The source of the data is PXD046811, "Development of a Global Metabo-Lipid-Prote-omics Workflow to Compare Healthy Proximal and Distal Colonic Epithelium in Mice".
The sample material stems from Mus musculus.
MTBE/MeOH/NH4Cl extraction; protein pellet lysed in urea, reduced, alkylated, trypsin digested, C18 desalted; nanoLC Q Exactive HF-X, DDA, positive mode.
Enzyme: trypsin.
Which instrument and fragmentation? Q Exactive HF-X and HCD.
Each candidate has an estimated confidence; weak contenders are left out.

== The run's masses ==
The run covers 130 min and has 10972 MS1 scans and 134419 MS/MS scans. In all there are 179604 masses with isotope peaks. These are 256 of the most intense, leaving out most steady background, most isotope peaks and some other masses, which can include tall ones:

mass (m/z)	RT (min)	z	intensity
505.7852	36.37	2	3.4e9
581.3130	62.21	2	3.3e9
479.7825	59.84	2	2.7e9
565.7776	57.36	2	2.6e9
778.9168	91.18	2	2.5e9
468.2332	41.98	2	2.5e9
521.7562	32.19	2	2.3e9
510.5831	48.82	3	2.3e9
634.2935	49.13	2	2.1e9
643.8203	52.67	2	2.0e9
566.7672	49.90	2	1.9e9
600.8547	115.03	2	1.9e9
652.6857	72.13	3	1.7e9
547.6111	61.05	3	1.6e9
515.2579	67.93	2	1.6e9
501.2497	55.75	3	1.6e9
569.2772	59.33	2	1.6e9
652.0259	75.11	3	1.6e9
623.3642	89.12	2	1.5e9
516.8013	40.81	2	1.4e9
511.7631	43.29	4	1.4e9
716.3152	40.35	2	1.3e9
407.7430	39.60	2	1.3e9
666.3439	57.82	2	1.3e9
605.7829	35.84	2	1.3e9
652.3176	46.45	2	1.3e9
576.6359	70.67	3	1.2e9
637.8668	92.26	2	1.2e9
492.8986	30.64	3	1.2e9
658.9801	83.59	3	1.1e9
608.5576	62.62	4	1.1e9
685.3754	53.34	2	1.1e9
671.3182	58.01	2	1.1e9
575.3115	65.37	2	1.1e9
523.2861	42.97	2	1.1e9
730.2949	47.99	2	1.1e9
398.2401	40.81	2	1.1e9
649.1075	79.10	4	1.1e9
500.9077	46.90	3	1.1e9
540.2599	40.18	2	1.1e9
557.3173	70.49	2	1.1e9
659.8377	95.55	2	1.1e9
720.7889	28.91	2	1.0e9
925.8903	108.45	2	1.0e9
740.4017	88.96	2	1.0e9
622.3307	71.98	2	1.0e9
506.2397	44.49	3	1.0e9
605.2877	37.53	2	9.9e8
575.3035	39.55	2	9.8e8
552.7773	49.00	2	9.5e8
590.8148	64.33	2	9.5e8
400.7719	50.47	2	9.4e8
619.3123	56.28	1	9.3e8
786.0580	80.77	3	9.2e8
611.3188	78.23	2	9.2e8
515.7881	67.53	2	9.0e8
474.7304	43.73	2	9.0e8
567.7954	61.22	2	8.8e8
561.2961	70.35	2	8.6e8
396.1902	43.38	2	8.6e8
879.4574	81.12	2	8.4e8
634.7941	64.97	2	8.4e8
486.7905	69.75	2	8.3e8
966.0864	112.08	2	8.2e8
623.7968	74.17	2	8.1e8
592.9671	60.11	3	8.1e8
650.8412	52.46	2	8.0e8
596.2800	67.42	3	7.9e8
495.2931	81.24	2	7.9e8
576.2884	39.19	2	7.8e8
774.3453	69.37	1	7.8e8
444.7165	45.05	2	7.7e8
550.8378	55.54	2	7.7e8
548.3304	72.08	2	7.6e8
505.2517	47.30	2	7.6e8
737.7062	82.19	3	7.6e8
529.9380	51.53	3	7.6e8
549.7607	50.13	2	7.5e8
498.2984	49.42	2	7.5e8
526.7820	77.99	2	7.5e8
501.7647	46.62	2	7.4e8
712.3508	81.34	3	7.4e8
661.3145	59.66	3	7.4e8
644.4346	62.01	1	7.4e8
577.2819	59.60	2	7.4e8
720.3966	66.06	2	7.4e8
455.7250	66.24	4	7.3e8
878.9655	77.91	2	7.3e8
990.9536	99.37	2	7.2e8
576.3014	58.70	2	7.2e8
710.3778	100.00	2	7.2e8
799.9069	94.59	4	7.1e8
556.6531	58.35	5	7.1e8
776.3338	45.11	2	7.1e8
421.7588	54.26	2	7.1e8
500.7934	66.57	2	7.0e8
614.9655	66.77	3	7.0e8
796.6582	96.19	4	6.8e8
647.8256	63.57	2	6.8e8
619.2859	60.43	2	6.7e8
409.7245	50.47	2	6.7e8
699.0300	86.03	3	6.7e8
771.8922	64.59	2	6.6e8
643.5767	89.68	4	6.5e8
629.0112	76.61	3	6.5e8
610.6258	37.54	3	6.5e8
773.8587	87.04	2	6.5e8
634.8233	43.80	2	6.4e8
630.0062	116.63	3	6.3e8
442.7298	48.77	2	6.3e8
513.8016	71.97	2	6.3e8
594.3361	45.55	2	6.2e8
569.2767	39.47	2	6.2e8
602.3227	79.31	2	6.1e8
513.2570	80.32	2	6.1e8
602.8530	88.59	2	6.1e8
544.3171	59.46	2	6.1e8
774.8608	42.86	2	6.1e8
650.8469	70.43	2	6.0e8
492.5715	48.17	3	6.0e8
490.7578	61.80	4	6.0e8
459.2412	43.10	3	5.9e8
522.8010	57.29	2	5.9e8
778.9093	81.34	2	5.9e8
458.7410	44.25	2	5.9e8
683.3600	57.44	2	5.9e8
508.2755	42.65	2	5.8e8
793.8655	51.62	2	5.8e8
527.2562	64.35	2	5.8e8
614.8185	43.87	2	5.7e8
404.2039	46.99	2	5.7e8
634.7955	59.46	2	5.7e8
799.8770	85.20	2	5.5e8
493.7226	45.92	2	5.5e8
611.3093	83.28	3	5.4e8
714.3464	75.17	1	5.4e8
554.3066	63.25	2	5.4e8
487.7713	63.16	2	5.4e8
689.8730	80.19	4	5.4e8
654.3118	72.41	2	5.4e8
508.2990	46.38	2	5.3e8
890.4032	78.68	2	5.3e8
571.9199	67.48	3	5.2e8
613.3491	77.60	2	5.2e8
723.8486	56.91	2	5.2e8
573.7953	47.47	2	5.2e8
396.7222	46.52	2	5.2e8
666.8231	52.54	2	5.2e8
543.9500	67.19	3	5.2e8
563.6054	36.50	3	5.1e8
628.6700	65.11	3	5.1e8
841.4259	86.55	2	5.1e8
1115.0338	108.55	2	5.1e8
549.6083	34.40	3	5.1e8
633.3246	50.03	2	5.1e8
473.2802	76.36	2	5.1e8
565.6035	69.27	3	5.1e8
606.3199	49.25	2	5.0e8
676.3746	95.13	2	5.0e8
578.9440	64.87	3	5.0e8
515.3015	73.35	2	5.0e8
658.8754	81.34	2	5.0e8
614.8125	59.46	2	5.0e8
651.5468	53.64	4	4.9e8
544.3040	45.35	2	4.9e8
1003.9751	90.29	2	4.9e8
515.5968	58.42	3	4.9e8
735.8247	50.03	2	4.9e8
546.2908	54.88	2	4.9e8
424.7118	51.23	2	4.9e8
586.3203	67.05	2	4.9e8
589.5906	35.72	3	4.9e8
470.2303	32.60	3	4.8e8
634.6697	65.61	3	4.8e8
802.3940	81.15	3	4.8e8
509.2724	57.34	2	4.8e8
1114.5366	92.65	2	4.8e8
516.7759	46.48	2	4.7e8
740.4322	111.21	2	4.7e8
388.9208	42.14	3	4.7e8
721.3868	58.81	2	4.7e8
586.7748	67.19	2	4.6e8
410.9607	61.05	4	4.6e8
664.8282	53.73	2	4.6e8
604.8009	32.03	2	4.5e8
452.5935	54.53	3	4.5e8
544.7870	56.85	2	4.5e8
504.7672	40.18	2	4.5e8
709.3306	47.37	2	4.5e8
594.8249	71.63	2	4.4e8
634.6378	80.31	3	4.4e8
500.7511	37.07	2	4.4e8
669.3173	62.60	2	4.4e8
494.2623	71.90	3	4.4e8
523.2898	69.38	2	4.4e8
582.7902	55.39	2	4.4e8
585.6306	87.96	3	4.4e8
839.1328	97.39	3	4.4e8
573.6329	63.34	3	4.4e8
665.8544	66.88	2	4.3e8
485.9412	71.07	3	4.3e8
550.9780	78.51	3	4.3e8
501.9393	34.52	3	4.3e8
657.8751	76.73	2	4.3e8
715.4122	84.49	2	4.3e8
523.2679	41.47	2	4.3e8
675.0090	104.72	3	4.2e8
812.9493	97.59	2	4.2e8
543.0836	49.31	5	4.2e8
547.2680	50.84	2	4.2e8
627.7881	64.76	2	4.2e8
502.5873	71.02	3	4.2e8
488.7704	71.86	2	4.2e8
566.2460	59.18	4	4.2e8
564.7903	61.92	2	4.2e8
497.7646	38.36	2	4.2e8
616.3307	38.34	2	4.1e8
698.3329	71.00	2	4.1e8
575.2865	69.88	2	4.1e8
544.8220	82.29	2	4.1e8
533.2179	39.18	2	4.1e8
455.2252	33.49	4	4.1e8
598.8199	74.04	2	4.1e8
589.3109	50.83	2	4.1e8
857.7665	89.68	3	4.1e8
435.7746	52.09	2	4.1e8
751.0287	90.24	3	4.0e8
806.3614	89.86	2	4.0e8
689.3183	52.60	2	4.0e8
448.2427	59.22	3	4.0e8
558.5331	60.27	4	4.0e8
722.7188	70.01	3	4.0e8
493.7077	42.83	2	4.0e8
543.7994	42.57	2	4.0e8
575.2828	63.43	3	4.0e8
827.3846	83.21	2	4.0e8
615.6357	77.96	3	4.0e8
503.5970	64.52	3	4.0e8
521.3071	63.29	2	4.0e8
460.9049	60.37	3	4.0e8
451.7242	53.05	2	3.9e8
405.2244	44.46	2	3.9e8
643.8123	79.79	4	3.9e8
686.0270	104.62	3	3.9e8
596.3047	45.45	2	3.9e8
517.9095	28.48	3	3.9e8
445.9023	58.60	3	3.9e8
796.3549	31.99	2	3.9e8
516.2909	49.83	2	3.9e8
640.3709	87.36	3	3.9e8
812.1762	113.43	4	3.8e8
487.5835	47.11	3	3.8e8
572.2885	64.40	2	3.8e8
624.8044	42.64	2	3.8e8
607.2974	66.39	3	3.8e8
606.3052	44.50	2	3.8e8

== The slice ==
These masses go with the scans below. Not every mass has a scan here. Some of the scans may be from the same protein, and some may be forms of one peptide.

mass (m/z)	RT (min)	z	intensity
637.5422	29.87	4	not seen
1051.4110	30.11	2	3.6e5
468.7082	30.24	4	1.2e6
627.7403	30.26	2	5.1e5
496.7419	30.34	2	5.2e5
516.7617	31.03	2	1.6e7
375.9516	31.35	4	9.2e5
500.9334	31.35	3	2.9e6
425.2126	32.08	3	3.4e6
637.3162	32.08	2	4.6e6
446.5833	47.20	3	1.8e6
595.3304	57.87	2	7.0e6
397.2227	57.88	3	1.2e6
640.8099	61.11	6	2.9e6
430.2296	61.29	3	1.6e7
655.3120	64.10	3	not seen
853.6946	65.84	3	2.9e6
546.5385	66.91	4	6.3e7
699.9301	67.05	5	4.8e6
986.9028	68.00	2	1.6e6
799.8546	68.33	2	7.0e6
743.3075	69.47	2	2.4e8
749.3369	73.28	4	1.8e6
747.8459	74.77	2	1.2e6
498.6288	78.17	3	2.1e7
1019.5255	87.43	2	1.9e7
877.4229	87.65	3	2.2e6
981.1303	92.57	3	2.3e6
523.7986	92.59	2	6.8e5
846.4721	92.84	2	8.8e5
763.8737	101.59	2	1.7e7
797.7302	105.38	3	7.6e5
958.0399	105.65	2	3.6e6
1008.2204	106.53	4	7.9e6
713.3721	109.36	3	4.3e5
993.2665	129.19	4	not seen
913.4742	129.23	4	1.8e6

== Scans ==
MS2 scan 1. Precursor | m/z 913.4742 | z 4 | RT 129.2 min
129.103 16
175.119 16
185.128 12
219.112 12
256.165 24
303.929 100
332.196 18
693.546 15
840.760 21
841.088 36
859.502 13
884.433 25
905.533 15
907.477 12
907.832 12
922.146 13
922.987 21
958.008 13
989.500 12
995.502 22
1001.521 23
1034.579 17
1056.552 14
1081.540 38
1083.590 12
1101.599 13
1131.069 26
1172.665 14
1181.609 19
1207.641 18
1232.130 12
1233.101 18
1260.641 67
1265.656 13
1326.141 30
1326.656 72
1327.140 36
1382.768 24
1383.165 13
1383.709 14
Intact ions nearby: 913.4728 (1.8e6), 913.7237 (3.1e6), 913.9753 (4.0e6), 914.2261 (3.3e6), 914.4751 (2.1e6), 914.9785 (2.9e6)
ID: GAVGSLALFALMGTTVC[+57.0215]SAFQHLGWIRPGLGYGSR
P(correct): 90%
Protein: Glutathione S-transferase 3, mitochondrial (Mgst3, Q9CPU4)
Fragment annotation: 175.119 = y1, 332.196 = internal-ALF, 840.760 = y23^3, 841.088 = y23^3 isotope, 884.433 = y24^3, 922.146 = y25^3, 958.008 = y17^2, 1001.521 = y18^2, 1081.540 = y19^2, 1131.069 = y20^2, 1181.609 = y21^2, 1232.130 = y22^2, 1260.641 = y23^2, 1326.141 = y24^2

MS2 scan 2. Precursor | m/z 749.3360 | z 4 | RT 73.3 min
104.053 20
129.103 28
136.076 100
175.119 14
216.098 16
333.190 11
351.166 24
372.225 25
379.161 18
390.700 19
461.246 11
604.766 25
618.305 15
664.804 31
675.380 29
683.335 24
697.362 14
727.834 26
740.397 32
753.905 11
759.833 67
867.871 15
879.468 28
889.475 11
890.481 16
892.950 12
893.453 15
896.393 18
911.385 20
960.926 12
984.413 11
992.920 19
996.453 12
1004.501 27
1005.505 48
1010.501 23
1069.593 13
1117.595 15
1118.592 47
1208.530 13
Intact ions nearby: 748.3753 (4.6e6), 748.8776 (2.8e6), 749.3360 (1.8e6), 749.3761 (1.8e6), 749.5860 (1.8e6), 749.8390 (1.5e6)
ID: YKVEYPVMYSTDPENGHM[+15.9949]FNC[+57.0215]IQR
P(correct): 90%
Protein: Glutathione S-transferase 3, mitochondrial (Mgst3, Q9CPU4)
Fragment annotation: 104.053 = imm M, 136.076 = imm Y, 175.119 = y1, 390.700 = b6^2, 683.335 = b5, 727.834 = y12-CH4SO^2, 759.833 = y12^2, 867.871 = y14^2, 879.468 = b7, 911.385 = y15^2, 984.413 = y16-NH3^2, 992.920 = y16^2, 1010.501 = b8

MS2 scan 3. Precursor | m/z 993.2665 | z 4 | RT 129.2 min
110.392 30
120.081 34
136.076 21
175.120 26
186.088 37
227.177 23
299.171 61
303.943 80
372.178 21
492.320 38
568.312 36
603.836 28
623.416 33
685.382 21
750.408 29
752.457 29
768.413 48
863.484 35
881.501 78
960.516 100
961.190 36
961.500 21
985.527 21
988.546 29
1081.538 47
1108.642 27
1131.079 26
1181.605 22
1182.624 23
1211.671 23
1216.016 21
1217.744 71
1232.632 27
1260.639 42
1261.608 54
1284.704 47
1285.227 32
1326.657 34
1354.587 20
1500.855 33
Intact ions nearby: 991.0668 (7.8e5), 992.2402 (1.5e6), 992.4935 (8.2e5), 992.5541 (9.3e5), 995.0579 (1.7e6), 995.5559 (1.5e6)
Compared with scan 1, the neutral mass is about 319.17 Da heavier. The peaks in common include scan 1's y1, y19^2, y20^2, y21^2 and y23^2.
ID: YRGAVGSLALFALMGTTVC[+57.0215]SAFQHLGWIRPGLGYGSR
P(correct): 90%
Protein: Glutathione S-transferase 3, mitochondrial (Mgst3, Q9CPU4)
Fragment annotation: 120.081 = imm F, 136.076 = imm Y, 175.120 = y1, 568.312 = b11^2, 603.836 = b12^2, 988.546 = b10, 1081.538 = y19^2, 1131.079 = y20^2, 1181.605 = y21^2, 1260.639 = y23^2, 1261.608 = b24-NH3^2, 1326.657 = b25^2

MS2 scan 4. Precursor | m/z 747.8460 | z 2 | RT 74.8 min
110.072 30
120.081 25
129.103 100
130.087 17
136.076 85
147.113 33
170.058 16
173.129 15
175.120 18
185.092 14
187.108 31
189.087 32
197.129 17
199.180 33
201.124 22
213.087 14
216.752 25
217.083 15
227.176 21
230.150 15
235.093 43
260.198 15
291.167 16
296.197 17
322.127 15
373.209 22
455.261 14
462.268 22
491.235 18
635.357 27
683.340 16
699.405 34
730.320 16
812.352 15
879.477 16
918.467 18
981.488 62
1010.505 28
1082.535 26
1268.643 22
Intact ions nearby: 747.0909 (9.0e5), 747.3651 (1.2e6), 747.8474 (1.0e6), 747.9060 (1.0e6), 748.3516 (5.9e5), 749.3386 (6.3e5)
Against scan 2, this peptide measures about 1499.64 Da lighter. The peaks in common include that scan's b5, b7 and b8.
ID: YKVEYPVMYSTD
P(correct): 85%
Protein: Glutathione S-transferase 3, mitochondrial (Mgst3, Q9CPU4)
Fragment annotation: 136.076 = imm Y, 217.083 = y2-H2O, 235.093 = y2, 322.127 = y3, 491.235 = internal-YPVM, 683.340 = b5, 812.352 = y7, 879.477 = b7, 1010.505 = b8

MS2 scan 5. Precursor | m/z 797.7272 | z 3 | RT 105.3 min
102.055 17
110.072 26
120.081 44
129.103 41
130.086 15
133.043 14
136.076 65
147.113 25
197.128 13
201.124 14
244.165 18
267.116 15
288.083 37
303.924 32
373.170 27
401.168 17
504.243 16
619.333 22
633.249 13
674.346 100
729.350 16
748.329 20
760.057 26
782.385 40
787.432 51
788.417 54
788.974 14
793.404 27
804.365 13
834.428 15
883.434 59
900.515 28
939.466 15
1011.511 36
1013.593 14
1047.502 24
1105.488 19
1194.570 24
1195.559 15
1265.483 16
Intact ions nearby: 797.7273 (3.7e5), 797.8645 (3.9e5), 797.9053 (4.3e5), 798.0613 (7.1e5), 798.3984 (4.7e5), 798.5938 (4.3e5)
ID: YMFQKDEYC[+57.0215]ILILGLDNAGK
P(correct): 90%
Protein: ADP-ribosylation factor-related protein 1 (Arfrp1, Q8BXL7)
Fragment annotation: 102.055 = imm E, 120.081 = imm F, 129.103 = y1-H2O, 130.086 = y1-NH3, 133.043 = imm C(cam), 136.076 = imm Y, 147.113 = y1, 267.116 = a2, 373.170 = internal-KDE, 504.243 = y5, 633.249 = b9^2, 674.346 = y7, 787.432 = y8, 900.515 = y9, 1013.593 = y10, 1265.483 = b9

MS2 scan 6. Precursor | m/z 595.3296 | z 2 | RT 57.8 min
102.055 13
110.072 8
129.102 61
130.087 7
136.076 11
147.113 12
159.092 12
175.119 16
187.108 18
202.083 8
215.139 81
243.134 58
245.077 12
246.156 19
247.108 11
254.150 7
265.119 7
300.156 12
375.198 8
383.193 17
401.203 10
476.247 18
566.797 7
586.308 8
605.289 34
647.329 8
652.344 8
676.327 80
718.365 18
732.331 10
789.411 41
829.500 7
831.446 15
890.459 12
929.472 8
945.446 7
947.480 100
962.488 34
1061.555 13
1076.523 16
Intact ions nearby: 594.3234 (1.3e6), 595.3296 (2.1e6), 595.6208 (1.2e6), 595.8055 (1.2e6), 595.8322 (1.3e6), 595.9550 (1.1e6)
ID: KVMLASWAQR
P(correct): 90%
Protein: Ribosyldihydronicotinamide dehydrogenase [quinone] (Nqo2, Q9JI75)
Fragment annotation: 159.092 = imm W, 175.119 = y1, 647.329 = y5, 718.365 = y6, 831.446 = y7, 962.488 = y8, 1061.555 = y9

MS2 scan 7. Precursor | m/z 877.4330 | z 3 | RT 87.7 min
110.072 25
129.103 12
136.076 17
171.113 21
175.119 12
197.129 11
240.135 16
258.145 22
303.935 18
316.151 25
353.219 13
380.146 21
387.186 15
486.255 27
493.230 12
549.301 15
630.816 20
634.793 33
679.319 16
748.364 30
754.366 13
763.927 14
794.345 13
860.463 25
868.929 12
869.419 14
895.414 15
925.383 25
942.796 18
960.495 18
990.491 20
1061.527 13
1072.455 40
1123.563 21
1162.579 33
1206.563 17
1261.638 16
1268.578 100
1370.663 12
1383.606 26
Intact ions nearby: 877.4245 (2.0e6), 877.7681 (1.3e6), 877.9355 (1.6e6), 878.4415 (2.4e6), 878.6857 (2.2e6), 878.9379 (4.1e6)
ID: C[+57.0215]DRNLVWNAGALHYSDEVEIIR
P(correct): 60%
Protein: Collagen alpha-1(VI) chain (Col6a1, Q04857), if the peptide is right
Fragment annotation: 110.072 = imm H, 136.076 = imm Y, 175.119 = y1, 630.816 = y10^2, 754.366 = b13^2, 960.495 = y8, 1123.563 = y9, 1370.663 = b12
Probably co-isolated: SEYLVTALEPESPYR (2+), giving 380.146 = b3, 493.230 = b4, 748.364 = y6, 990.491 = y8, 1061.527 = y9, 1162.579 = y10, 1261.638 = y11

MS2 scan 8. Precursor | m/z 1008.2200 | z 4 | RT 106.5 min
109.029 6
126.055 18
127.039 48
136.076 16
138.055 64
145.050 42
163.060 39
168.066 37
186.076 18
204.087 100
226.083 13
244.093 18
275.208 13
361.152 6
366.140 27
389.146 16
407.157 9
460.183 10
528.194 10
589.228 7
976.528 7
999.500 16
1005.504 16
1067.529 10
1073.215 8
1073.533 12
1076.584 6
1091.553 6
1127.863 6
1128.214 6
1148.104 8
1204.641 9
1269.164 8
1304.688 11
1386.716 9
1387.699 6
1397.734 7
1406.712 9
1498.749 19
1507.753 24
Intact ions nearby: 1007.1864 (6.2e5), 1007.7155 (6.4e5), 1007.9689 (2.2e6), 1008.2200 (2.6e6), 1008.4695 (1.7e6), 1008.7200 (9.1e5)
ID: none found

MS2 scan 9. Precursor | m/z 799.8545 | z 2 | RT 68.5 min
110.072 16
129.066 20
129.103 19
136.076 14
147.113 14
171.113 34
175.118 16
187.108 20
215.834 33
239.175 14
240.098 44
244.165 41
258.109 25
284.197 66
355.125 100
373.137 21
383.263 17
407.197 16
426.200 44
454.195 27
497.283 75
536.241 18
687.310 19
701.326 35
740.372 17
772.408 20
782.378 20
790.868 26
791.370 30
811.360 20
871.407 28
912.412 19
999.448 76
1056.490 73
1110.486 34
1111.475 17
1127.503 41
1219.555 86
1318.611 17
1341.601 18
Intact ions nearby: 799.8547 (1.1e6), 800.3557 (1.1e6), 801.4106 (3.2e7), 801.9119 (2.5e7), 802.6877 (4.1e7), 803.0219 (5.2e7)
ID: EQDVQSTFQEMEK
P(correct): 99%
Protein: 3-oxoacyl-[acyl-carrier-protein] reductase (Cbr4, Q91VT4)
Fragment annotation: 129.103 = y1-H2O, 147.113 = y1, 240.098 = b2-H2O, 258.109 = b2, 355.125 = b3-H2O, 373.137 = b3, 407.197 = y3, 454.195 = b4-H2O, 536.241 = y4, 811.360 = y6, 912.412 = y7, 999.448 = y8, 1110.486 = y9-NH3, 1127.503 = y9, 1341.601 = y11

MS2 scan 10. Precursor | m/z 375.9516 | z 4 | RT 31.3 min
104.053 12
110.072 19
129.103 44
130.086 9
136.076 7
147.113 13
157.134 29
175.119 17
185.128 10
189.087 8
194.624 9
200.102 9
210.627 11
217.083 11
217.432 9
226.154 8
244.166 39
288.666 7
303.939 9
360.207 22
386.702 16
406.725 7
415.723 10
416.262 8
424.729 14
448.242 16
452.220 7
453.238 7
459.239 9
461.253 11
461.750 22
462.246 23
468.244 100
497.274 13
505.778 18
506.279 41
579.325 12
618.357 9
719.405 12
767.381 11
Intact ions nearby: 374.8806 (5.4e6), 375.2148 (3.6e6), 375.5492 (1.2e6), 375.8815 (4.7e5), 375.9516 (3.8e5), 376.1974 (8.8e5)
ID: VKEQLMTSHNVSK
P(correct): 90%
Protein: Secretagogin (Scgn, Q91WD9)
Fragment annotation: 104.053 = imm M, 110.072 = imm H, 129.103 = y1-H2O, 130.086 = y1-NH3, 147.113 = y1, 386.702 = y7^2, 406.725 = b7-H2O^2, 415.723 = b7^2, 452.220 = y8^2, 459.239 = b8^2, 468.244 = b4-NH3

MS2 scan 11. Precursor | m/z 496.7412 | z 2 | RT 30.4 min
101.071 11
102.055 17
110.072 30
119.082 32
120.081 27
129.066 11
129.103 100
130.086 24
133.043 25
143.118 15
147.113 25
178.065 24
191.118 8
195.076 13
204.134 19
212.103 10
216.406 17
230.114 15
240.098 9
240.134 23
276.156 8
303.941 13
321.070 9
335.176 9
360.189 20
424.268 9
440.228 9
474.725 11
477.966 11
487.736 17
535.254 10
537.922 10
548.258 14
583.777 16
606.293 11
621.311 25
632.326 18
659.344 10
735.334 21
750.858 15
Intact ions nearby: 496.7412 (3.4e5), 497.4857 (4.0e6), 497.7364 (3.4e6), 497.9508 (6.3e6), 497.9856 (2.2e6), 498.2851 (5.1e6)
ID: KADC[+57.0215]ELEK
P(correct): 75%
Competing matches: TRAQEMEK (prob. 5%)
Another sequence also explains some of the peaks.
Protein: Origin recognition complex subunit 2 (Orc2, Q60862), if the peptide is right
Fragment annotation (top candidate): 102.055 = imm E, 129.103 = y1-H2O, 130.086 = y1-NH3, 133.043 = imm C(cam), 147.113 = y1, 276.156 = y2, 487.736 = precursor-H2O^2

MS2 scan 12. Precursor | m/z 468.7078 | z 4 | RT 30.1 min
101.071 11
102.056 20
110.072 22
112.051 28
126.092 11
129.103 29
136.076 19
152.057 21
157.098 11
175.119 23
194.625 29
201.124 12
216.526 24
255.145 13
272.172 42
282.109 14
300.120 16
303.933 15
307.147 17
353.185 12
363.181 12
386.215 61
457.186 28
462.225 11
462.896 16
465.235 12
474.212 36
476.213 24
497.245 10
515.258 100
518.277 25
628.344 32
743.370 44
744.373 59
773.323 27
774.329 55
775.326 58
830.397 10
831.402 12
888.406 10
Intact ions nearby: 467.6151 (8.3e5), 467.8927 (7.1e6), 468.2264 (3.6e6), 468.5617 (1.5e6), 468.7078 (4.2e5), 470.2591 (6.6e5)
ID: NC[+57.0215]NYHHGFHPTTVC[+57.0215]K
P(correct): 60%
Protein: Mothers against decapentaplegic homolog 1 (Smad1, P70340), if the peptide is right
Fragment annotation: 110.072 = imm H, 129.103 = y1-H2O, 136.076 = imm Y, 307.147 = y2, 353.185 = y6^2, 774.329 = b13-H2O^2
Probably co-isolated: KGC[+57.0215]QPSDIENPR (3+), giving 175.119 = y1, 272.172 = y2, 386.215 = y3, 474.212 = b4, 515.258 = y4, 628.344 = y5, 743.370 = y6, 773.323 = b7, 830.397 = y7

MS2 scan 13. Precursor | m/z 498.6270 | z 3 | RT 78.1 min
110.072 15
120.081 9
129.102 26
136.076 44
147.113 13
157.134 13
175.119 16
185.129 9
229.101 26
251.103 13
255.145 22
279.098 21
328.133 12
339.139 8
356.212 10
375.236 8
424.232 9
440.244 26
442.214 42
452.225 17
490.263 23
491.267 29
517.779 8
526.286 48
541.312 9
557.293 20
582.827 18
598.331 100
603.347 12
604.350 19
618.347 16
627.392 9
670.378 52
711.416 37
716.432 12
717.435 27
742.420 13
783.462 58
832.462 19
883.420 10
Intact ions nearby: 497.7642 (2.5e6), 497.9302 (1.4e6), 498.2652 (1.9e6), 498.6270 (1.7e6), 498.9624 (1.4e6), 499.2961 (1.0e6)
ID: KGLEELLIGGSHLK
P(correct): 90%
Protein: Collagen alpha-1(VI) chain (Col6a1, Q04857)
Fragment annotation: 110.072 = imm H, 129.102 = y1-H2O, 147.113 = y1, 339.139 = internal-GGSH, 356.212 = y7^2, 541.312 = y5, 557.293 = b5, 598.331 = y6, 670.378 = b6, 711.416 = y7, 783.462 = b7
Probably co-isolated: YDLLDVTR (2+), giving 175.119 = y1, 279.098 = b2, 375.236 = y3, 490.263 = y4, 603.347 = y5, 716.432 = y6

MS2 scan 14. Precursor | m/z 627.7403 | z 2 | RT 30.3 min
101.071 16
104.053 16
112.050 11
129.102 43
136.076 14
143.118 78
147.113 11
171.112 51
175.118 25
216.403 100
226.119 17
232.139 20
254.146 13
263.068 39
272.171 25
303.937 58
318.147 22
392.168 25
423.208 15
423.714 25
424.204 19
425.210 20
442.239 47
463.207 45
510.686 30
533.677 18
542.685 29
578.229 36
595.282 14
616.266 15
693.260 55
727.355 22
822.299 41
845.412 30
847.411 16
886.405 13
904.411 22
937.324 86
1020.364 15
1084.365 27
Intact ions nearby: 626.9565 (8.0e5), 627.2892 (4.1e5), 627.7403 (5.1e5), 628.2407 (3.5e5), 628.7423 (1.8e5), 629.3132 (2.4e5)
ID: GIM[+15.9949]DEDDAC[+57.0215]GR
P(correct): 99%
Protein: Junction plakoglobin (Jup, Q02257)
Fragment annotation: 104.053 = imm M, 143.118 = a2, 171.112 = b2, 175.118 = y1, 232.139 = y2, 263.068 = internal-M[+15.9949]D, 318.147 = b3, 392.168 = y3, 463.207 = y4, 510.686 = y9-CH4SO^2, 533.677 = y9-H2O^2, 542.685 = y9^2, 578.229 = y5, 693.260 = y6, 822.299 = y7, 937.324 = y8, 1020.364 = y9-CH4SO, 1084.365 = y9

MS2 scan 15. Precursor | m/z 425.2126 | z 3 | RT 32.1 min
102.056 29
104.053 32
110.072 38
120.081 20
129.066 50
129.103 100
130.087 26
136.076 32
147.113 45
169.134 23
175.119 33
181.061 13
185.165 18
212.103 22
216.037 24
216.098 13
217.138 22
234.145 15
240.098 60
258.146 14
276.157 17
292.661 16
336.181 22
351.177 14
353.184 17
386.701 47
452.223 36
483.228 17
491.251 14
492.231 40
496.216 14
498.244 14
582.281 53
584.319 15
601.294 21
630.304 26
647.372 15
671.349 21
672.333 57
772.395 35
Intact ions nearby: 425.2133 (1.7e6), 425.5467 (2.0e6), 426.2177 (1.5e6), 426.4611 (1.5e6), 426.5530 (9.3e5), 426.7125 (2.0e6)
Against scan 10, the neutral mass is about 227.16 Da lighter. Shared peaks include that scan's y1, y7^2 and y8^2.
ID: EQLMTSHNVSK
P(correct): 99%
Protein: Secretagogin (Scgn, Q91WD9)
Fragment annotation: 102.056 = a1, 104.053 = imm M, 110.072 = imm H, 129.103 = y1-H2O, 130.087 = y1-NH3, 147.113 = y1, 234.145 = y2, 240.098 = b2-H2O, 292.661 = y5^2, 336.181 = y6^2, 351.177 = internal-HNV, 353.184 = b3-H2O, 386.701 = y7^2, 452.223 = y8^2, 584.319 = y5, 671.349 = y6, 772.395 = y7

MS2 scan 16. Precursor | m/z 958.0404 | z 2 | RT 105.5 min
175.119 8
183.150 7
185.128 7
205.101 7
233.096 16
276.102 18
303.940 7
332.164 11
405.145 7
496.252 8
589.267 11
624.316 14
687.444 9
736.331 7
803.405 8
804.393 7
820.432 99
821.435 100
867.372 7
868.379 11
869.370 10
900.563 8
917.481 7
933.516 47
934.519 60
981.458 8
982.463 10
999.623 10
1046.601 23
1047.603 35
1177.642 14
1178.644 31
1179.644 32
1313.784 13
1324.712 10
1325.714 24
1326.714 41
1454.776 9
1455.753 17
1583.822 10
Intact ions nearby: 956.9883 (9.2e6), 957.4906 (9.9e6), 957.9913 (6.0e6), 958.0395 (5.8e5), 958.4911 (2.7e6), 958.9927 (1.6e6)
ID: TMIQQGGSIVNVGSIIGLK
P(correct): 90%
Protein: 3-oxoacyl-[acyl-carrier-protein] reductase (Cbr4, Q91VT4)
Fragment annotation: 205.101 = a2, 233.096 = b2, 687.444 = y7, 900.563 = y9, 999.623 = y10, 1313.784 = y14
Probably co-isolated: LAM[+15.9949]QEFMILPVGASSFR (2+), giving 175.119 = y1, 185.128 = b2, 332.164 = b3, 496.252 = y4, 589.267 = b5, 624.316 = y6, 736.331 = b6, 820.432 = y8, 867.372 = b7, 933.516 = y9, 1046.601 = y10, 1177.642 = y11, 1324.712 = y12

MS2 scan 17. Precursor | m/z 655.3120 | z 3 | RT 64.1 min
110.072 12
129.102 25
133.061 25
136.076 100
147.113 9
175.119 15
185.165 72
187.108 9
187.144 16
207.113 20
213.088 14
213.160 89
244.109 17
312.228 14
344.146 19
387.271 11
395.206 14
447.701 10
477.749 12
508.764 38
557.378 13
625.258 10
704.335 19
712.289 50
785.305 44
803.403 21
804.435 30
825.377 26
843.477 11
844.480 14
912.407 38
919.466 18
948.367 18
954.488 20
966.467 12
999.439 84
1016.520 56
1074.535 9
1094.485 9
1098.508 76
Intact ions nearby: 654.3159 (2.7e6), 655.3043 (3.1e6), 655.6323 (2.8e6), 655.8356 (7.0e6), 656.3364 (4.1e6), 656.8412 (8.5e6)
ID: none found

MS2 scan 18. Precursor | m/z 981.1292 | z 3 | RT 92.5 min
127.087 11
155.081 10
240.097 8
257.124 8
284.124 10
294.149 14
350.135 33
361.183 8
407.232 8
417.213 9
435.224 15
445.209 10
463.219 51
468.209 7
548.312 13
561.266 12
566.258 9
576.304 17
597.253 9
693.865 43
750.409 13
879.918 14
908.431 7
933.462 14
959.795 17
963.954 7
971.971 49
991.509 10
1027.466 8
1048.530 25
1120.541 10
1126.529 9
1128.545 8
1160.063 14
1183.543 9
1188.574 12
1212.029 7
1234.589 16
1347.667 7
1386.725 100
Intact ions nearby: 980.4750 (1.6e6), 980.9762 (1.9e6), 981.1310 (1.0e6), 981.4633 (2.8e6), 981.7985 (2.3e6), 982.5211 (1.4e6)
ID: GPEGPQGPP[+15.9949]GHVGPP[+15.9949]GPDEC[+57.0215]EILDIIM[+15.9949]K
P(correct): 30%
Protein: Collagen alpha-1(VI) chain (Col6a1, Q04857), if the peptide is right
Fragment annotation: 127.087 = a2, 155.081 = b2, 284.124 = b3, 294.149 = y2, 407.232 = y3, 566.258 = b6, 879.918 = y15^2, 908.431 = y16^2, 959.795 = precursor-CH4SO^3, 1027.466 = b11, 1126.529 = b12, 1160.063 = y21^2, 1183.543 = b13, 1188.574 = y22^2

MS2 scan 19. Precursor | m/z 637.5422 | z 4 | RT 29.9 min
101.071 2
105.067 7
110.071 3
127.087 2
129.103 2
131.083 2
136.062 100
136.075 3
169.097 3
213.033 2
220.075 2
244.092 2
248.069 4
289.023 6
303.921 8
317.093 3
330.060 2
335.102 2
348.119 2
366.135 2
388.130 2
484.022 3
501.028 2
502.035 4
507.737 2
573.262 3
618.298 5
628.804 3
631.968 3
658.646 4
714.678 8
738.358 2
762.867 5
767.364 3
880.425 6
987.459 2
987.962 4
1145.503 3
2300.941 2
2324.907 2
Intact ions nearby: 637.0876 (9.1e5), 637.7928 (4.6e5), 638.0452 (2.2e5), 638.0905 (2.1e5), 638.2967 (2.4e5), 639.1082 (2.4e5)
ID: SC[+57.0215]SAPAPSHQPPGKPC[+57.0215]SGPAYEHK
P(correct): 90%
Protein: Properdin (Cfp, P11680)
Fragment annotation: 101.071 = imm Q, 110.071 = imm H, 129.103 = y1-H2O, 136.075 = imm Y, 220.075 = a2, 248.069 = b2, 317.093 = b3-H2O, 335.102 = b3, 388.130 = b4-H2O, 573.262 = y10^2, 618.298 = internal-PAPSHQ, 658.646 = y18^3, 714.678 = y20^3, 738.358 = y21^3, 762.867 = y14^2, 767.364 = y22^3, 987.459 = y18^2, 987.962 = y18^2 isotope, 1145.503 = y10

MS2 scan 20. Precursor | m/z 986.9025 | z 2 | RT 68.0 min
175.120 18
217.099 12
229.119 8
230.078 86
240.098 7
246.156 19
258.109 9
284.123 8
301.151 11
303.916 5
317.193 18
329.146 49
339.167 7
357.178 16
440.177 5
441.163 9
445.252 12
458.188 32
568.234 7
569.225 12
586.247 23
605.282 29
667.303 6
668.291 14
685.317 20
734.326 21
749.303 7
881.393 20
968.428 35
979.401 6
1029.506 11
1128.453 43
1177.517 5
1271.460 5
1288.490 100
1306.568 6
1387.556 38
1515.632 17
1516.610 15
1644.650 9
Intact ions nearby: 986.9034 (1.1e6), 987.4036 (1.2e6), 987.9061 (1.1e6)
ID: NN[+0.9840]VEQVC[+57.0215]C[+57.0215]SFEC[+57.0215]QAAR
P(correct): 65%
Competing matches: N[+0.9840]NVEQVC[+57.0215]C[+57.0215]SFEC[+57.0215]QAAR (prob. 35%)
These differ only in where the modification sits.
Protein: Collagen alpha-1(VI) chain (Col6a1, Q04857)
Fragment annotation (top candidate): 175.120 = y1, 229.119 = internal-VE, 230.078 = b2, 240.098 = internal-EQ-H2O, 246.156 = y2, 258.109 = internal-EQ, 301.151 = a3, 317.193 = y3, 329.146 = b3, 339.167 = internal-VEQ-H2O, 357.178 = internal-VEQ, 440.177 = b4-H2O, 441.163 = b4-NH3, 445.252 = y4, 458.188 = b4, 568.234 = b5-H2O, 569.225 = b5-NH3, 586.247 = b5, 605.282 = y5, 667.303 = b6-H2O, 668.291 = b6-NH3, 685.317 = b6, 734.326 = y6, 749.303 = y12-H2O^2, 881.393 = y7, 968.428 = y8, 1128.453 = y9, 1271.460 = y10-NH3, 1288.490 = y10, 1387.556 = y11, 1644.650 = y13

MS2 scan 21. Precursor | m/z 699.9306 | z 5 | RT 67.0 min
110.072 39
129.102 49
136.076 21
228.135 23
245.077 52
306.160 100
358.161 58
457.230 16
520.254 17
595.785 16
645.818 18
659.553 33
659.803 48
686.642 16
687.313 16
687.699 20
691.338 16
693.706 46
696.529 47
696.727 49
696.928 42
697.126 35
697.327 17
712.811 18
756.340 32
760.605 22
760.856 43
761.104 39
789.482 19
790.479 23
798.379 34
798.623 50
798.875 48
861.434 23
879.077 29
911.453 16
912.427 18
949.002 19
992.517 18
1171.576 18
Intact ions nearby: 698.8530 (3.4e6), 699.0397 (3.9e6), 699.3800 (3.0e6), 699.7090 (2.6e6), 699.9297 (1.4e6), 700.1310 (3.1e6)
ID: DELVKFEPGQSHAGVVQYSHNQMQEHVDMR
P(correct): 90%
Protein: Collagen alpha-1(VI) chain (Col6a1, Q04857)
Fragment annotation: 110.072 = imm H, 136.076 = imm Y, 228.135 = internal-AGV, 245.077 = b2, 306.160 = y2, 358.161 = b3, 457.230 = b4, 520.254 = y4, 686.642 = y17^3, 691.338 = b19^3, 696.529 = precursor-NH3^5, 696.727 = precursor-NH3^5 isotope, 696.928 = precursor-NH3^5 2nd isotope, 697.126 = precursor-NH3^5 3rd isotope, 712.811 = y11^2, 861.434 = b7, 879.077 = y23^3, 911.453 = b17^2

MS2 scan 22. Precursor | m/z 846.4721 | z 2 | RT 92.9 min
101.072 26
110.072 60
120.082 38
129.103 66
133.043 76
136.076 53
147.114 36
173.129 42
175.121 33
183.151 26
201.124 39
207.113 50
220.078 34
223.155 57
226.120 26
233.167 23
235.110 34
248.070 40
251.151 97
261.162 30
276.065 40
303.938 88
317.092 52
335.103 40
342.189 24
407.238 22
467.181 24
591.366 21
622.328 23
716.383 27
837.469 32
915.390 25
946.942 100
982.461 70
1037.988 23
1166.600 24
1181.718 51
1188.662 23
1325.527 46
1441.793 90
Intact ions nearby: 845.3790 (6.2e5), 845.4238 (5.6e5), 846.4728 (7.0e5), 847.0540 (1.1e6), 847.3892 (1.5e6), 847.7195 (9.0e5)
ID: HLGPVNFLVNAAGINR
P(correct): 60%
Protein: 3-oxoacyl-[acyl-carrier-protein] reductase (Cbr4, Q91VT4), if the peptide is right
Fragment annotation: 110.072 = imm H, 120.082 = imm F, 175.121 = y1, 223.155 = a2, 251.151 = b2, 837.469 = precursor-H2O^2, 1188.662 = y11, 1441.793 = y14

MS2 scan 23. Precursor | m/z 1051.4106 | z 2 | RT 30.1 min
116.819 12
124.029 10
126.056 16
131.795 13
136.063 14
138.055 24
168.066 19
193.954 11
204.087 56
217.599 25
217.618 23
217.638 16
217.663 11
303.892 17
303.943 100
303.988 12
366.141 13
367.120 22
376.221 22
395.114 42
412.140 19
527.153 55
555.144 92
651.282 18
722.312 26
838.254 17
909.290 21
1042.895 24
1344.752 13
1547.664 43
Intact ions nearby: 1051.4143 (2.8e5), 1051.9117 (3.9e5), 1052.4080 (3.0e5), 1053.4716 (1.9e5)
ID: C[+39.9949]GGHC[+57.0215]PGEAQQSQAC[+57.0215]DTQK
P(correct): 35%
Protein: Properdin (Cfp, P11680), if the peptide is right
Fragment annotation: 367.120 = a4, 376.221 = y3, 395.114 = b4, 412.140 = internal-GGHC[+57.0215], 555.144 = b5, 651.282 = y5, 722.312 = y6, 838.254 = b8, 909.290 = b9, 1042.895 = precursor-NH3^2, 1547.664 = y14

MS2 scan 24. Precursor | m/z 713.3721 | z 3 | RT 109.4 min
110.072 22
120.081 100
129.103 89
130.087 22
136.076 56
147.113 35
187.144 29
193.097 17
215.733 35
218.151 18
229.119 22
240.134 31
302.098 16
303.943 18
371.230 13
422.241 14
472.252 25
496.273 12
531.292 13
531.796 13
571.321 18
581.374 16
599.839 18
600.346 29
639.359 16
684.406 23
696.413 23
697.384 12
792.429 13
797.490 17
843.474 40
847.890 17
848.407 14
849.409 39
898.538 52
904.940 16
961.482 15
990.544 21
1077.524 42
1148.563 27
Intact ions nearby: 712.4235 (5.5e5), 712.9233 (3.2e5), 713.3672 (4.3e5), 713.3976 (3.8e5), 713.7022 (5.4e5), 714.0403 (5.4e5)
ID: GYIRETELDAFFDHLLAK
P(correct): 99%
Protein: Secretagogin (Scgn, Q91WD9)
Fragment annotation: 110.072 = imm H, 120.081 = imm F, 129.103 = y1-H2O, 130.087 = y1-NH3, 136.076 = imm Y, 147.113 = y1, 193.097 = a2, 218.151 = y2, 229.119 = internal-LD, 422.241 = y7^2, 531.292 = y9^2, 531.796 = y9^2 isotope, 581.374 = y5, 843.474 = y7, 847.890 = b14^2, 849.409 = b7, 990.544 = y8, 1077.524 = b9, 1148.563 = b10

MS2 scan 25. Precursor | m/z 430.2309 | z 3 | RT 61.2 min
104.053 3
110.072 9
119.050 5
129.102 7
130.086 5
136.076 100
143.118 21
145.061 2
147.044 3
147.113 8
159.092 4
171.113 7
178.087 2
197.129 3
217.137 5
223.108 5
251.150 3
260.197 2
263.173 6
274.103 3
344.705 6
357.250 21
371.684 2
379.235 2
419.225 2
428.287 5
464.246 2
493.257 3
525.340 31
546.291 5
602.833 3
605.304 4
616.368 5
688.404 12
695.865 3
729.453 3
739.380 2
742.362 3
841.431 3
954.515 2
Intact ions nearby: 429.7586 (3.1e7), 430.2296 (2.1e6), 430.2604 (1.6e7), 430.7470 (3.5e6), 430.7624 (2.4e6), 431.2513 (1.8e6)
ID: NDVTELENLIK at M+1
P(correct): 75%
Fragment annotation: 129.102 = y1-H2O, 130.086 = y1-NH3, 147.113 = y1, 260.197 = y2, 616.368 = y5, 729.453 = y6

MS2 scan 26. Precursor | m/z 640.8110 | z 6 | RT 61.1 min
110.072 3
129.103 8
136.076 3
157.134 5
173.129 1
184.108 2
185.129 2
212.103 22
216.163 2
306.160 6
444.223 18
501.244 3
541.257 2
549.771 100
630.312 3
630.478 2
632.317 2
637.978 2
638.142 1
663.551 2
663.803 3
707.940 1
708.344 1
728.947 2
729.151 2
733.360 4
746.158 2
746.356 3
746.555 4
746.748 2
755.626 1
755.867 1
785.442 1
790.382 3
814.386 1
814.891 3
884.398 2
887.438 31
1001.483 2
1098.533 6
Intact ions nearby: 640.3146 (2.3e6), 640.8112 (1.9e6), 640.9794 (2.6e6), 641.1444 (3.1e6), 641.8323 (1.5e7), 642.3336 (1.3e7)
ID: LSKDELVKFEPGQSHAGVVQYSHNQM[+15.9949]QEHVDMR
P(correct): 55%
Protein: Collagen alpha-1(VI) chain (Col6a1, Q04857), if the peptide is right
Fragment annotation: 110.072 = imm H, 136.076 = imm Y, 173.129 = a2, 306.160 = y2, 637.978 = precursor-NH3^6, 638.142 = precursor-NH3^6 isotope, 785.442 = b7, 884.398 = y23^3

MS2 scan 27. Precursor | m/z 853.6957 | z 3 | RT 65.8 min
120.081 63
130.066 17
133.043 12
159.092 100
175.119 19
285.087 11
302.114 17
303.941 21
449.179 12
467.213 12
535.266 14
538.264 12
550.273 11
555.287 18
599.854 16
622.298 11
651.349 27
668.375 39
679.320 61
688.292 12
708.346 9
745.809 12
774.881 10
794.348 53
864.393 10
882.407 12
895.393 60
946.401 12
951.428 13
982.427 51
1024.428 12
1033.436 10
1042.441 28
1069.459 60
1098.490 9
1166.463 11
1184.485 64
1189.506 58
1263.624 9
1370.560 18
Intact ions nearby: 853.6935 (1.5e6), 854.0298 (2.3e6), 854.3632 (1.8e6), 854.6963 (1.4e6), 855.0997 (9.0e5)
ID: NGAGLHSASSC[+57.0215]FWDSSTDGSC[+57.0215]TVR
P(correct): 99%
Protein: Dynein light chain Tctex-type 1 (Dynlt1, P51807)
Fragment annotation: 120.081 = imm F, 133.043 = imm C(cam), 159.092 = imm W, 175.119 = y1, 302.114 = internal-WD, 449.179 = internal-FWD, 535.266 = y4, 550.273 = b6, 622.298 = y5, 679.320 = y6, 688.292 = b13^2, 708.346 = b8, 745.809 = b14^2, 794.348 = y7, 864.393 = b10-H2O, 882.407 = b10, 895.393 = y8, 982.427 = y9, 1024.428 = b11-H2O, 1042.441 = b11, 1069.459 = y10, 1184.485 = y11, 1189.506 = b12, 1370.560 = y12

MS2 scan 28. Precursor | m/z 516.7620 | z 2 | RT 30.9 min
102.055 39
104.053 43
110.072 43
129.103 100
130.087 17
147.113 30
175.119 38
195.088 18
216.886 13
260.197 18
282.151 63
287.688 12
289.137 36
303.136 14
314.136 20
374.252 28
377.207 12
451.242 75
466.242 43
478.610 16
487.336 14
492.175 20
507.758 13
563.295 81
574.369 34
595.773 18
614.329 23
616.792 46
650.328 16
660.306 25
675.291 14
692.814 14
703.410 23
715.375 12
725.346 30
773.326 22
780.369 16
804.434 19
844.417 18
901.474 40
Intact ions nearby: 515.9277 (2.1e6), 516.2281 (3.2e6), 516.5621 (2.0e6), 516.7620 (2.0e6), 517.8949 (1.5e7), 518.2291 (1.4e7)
ID: MPSGRDELK
P(correct): 99%
Protein: Collagen alpha-1(VI) chain (Col6a1, Q04857)
Fragment annotation: 102.055 = imm E, 104.053 = imm M, 129.103 = y1-H2O, 130.087 = y1-NH3, 147.113 = y1, 260.197 = y2, 451.242 = y8^2, 507.758 = precursor-H2O^2, 773.326 = b7, 901.474 = y8
Probably co-isolated: LRNTETEESLAKR (3+), giving 175.119 = y1, 374.252 = y3, 487.336 = y4, 574.369 = y5, 614.329 = b5, 703.410 = y6, 715.375 = b6, 844.417 = b7

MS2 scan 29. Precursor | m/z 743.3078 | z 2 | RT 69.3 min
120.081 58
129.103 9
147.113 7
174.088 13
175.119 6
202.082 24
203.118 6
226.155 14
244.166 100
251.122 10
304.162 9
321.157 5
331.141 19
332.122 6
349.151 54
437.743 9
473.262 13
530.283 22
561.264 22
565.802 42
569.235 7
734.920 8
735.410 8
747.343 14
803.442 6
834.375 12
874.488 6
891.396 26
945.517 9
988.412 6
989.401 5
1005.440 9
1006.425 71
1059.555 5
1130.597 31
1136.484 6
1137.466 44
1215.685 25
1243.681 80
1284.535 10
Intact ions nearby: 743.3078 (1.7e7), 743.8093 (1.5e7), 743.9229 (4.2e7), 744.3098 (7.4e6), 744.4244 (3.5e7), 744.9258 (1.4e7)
ID: GYQMPEDDSRC[+57.0215]K
P(correct): 75%
Protein: Piezo-type mechanosensitive ion channel component 2 (Piezo2, Q8CD54), if the peptide is right
Fragment annotation: 129.103 = y1-H2O, 147.113 = y1, 321.157 = a3, 331.141 = b3-H2O, 332.122 = b3-NH3, 349.151 = b3, 569.235 = y9^2, 988.412 = y8-H2O, 989.401 = y8-NH3, 1006.425 = y8, 1137.466 = y9
Probably co-isolated: NSFMNGSWGAEER (2+), giving 175.119 = y1, 202.082 = b2, 304.162 = y2, 561.264 = y5, 747.343 = y6, 834.375 = y7, 891.396 = y8, 1005.440 = y9, 1136.484 = y10

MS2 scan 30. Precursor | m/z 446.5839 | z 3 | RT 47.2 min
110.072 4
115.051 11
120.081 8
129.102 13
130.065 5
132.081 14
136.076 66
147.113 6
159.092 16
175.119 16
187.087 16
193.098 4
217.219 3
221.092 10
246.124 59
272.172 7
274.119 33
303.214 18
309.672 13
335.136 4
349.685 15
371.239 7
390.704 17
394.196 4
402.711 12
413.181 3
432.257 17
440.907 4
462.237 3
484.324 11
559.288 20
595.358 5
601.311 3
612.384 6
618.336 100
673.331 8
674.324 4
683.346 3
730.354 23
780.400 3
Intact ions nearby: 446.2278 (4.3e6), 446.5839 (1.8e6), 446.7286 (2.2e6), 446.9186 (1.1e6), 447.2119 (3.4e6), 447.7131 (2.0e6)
ID: RKDYYQIVPR
P(correct): 99%
Protein: Protein O-glucosyltransferase 1 (Poglut1, Q8BYB9)
Fragment annotation: 136.076 = imm Y, 175.119 = y1, 272.172 = y2, 371.239 = y3, 440.907 = precursor-NH3^3, 484.324 = y4, 595.358 = y5-NH3, 612.384 = y5
Probably co-isolated: YGNPWEK (2+), giving 147.113 = y1, 221.092 = b2, 335.136 = b3, 462.237 = y3, 559.288 = y4, 673.331 = y5, 730.354 = y6

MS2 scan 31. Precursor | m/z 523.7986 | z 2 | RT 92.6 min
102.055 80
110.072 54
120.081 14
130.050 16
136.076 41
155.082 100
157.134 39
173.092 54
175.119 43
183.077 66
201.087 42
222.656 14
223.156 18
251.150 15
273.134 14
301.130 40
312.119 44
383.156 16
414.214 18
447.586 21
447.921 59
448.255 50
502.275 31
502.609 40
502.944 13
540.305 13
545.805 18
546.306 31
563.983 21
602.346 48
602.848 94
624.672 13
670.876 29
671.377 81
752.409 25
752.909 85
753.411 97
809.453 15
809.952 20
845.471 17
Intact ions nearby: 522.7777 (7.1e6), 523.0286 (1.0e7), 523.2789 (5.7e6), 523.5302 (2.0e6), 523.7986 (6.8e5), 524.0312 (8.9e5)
ID: no peptide assigned

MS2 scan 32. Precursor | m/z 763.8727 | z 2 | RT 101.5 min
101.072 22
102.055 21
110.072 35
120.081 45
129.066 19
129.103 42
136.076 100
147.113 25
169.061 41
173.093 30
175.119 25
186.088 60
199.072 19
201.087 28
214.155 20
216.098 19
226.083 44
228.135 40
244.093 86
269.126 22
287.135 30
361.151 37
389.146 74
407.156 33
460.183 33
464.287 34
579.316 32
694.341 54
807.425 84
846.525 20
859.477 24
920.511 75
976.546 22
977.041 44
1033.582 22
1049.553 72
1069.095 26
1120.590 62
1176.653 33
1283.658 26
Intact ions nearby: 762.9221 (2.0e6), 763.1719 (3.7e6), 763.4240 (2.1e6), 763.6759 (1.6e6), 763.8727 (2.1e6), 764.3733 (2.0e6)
ID: ENYAELLDDGFLK
P(correct): 99%
Protein: Collagen alpha-1(VI) chain (Col6a1, Q04857)
Fragment annotation: 102.055 = a1, 120.081 = imm F, 129.103 = y1-H2O, 136.076 = imm Y, 147.113 = y1, 173.093 = internal-AE-CO, 201.087 = internal-AE, 216.098 = a2, 226.083 = b2-H2O, 244.093 = b2, 389.146 = b3-H2O, 407.156 = b3, 460.183 = b4-H2O, 464.287 = y4, 579.316 = y5, 694.341 = y6, 807.425 = y7, 920.511 = y8, 1049.553 = y9, 1120.590 = y10, 1283.658 = y11

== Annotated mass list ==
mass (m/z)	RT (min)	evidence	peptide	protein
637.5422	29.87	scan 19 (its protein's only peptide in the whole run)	SC[+57.0215]SAPAPSHQPPGKPC[+57.0215]SGPAYEHK	Cfp (rests on one peptide)
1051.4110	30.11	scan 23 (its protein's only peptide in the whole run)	C[+39.9949]GGHC[+57.0215]PGEAQQSQAC[+57.0215]DTQK (only a guess)	Cfp, if the peptide is right (rests on one peptide)
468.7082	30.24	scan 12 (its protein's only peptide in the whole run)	NC[+57.0215]NYHHGFHPTTVC[+57.0215]K (uncertain)	Smad1, if the peptide is right (rests on one peptide)
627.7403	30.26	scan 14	GIM[+15.9949]DEDDAC[+57.0215]GR	Jup
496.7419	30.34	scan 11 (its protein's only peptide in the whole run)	KADC[+57.0215]ELEK (uncertain)	Orc2, if the peptide is right (rests on one peptide)
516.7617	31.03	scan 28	MPSGRDELK	Col6a1
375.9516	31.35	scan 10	VKEQLMTSHNVSK	Scgn
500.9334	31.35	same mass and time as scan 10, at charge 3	VKEQLMTSHNVSK	Scgn
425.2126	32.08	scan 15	EQLMTSHNVSK	Scgn
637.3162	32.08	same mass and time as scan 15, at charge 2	EQLMTSHNVSK	Scgn
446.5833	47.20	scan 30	RKDYYQIVPR	Poglut1
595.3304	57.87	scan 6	KVMLASWAQR	Nqo2
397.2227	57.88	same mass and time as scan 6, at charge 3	KVMLASWAQR	Nqo2
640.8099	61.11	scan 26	LSKDELVKFEPGQSHAGVVQYSHNQM[+15.9949]QEHVDMR (uncertain)	Col6a1, if the peptide is right
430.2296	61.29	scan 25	NDVTELENLIK at M+1 (uncertain)	-
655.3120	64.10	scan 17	unknown	-
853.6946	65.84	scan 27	NGAGLHSASSC[+57.0215]FWDSSTDGSC[+57.0215]TVR	Dynlt1
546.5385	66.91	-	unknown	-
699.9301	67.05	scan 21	DELVKFEPGQSHAGVVQYSHNQMQEHVDMR	Col6a1
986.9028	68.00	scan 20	NN[+0.9840]VEQVC[+57.0215]C[+57.0215]SFEC[+57.0215]QAAR (site uncertain)	Col6a1
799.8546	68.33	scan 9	EQDVQSTFQEMEK	Cbr4
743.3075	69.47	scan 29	GYQMPEDDSRC[+57.0215]K (uncertain)	Piezo2, if the peptide is right
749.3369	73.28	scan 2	YKVEYPVMYSTDPENGHM[+15.9949]FNC[+57.0215]IQR	Mgst3
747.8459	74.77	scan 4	YKVEYPVMYSTD	Mgst3
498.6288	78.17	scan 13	KGLEELLIGGSHLK	Col6a1
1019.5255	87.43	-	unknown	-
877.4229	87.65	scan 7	C[+57.0215]DRNLVWNAGALHYSDEVEIIR (uncertain)	Col6a1, if the peptide is right
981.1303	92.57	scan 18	GPEGPQGPP[+15.9949]GHVGPP[+15.9949]GPDEC[+57.0215]EILDIIM[+15.9949]K (only a guess)	Col6a1, if the peptide is right
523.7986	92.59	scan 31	unknown	-
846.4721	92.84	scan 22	HLGPVNFLVNAAGINR (uncertain)	Cbr4, if the peptide is right
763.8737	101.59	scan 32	ENYAELLDDGFLK	Col6a1
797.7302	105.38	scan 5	YMFQKDEYC[+57.0215]ILILGLDNAGK	Arfrp1
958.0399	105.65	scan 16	TMIQQGGSIVNVGSIIGLK	Cbr4
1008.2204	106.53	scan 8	unknown	-
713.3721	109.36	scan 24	GYIRETELDAFFDHLLAK	Scgn
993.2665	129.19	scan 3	YRGAVGSLALFALMGTTVC[+57.0215]SAFQHLGWIRPGLGYGSR	Mgst3
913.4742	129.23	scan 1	GAVGSLALFALMGTTVC[+57.0215]SAFQHLGWIRPGLGYGSR	Mgst3

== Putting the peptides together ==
- Scans 1, 2, 3 and 4: 4 peptides of Glutathione S-transferase 3, mitochondrial (Mgst3, Q9CPU4). These scans cover residues 36-59 and 113-149 of its 153 residues.
- Scans 9 and 16: 2 peptides of 3-oxoacyl-[acyl-carrier-protein] reductase (Cbr4, Q91VT4). These scans cover residues 60-72 and 121-139 of its 236 residues. Scan 22 may belong here too.
- Scans 10, 15 and 24: 3 peptides of Secretagogin (Scgn, Q91WD9). These scans cover residues 30-47 and 62-74 of its 276 residues.
- Scans 13, 20, 21, 28 and 32: 5 peptides of Collagen alpha-1(VI) chain (Col6a1, Q04857). These scans cover residues 105-113, 134-147, 240-255, 647-676 and 788-800 of its 1025 residues. Scans 7, 18 and 26 may belong here too.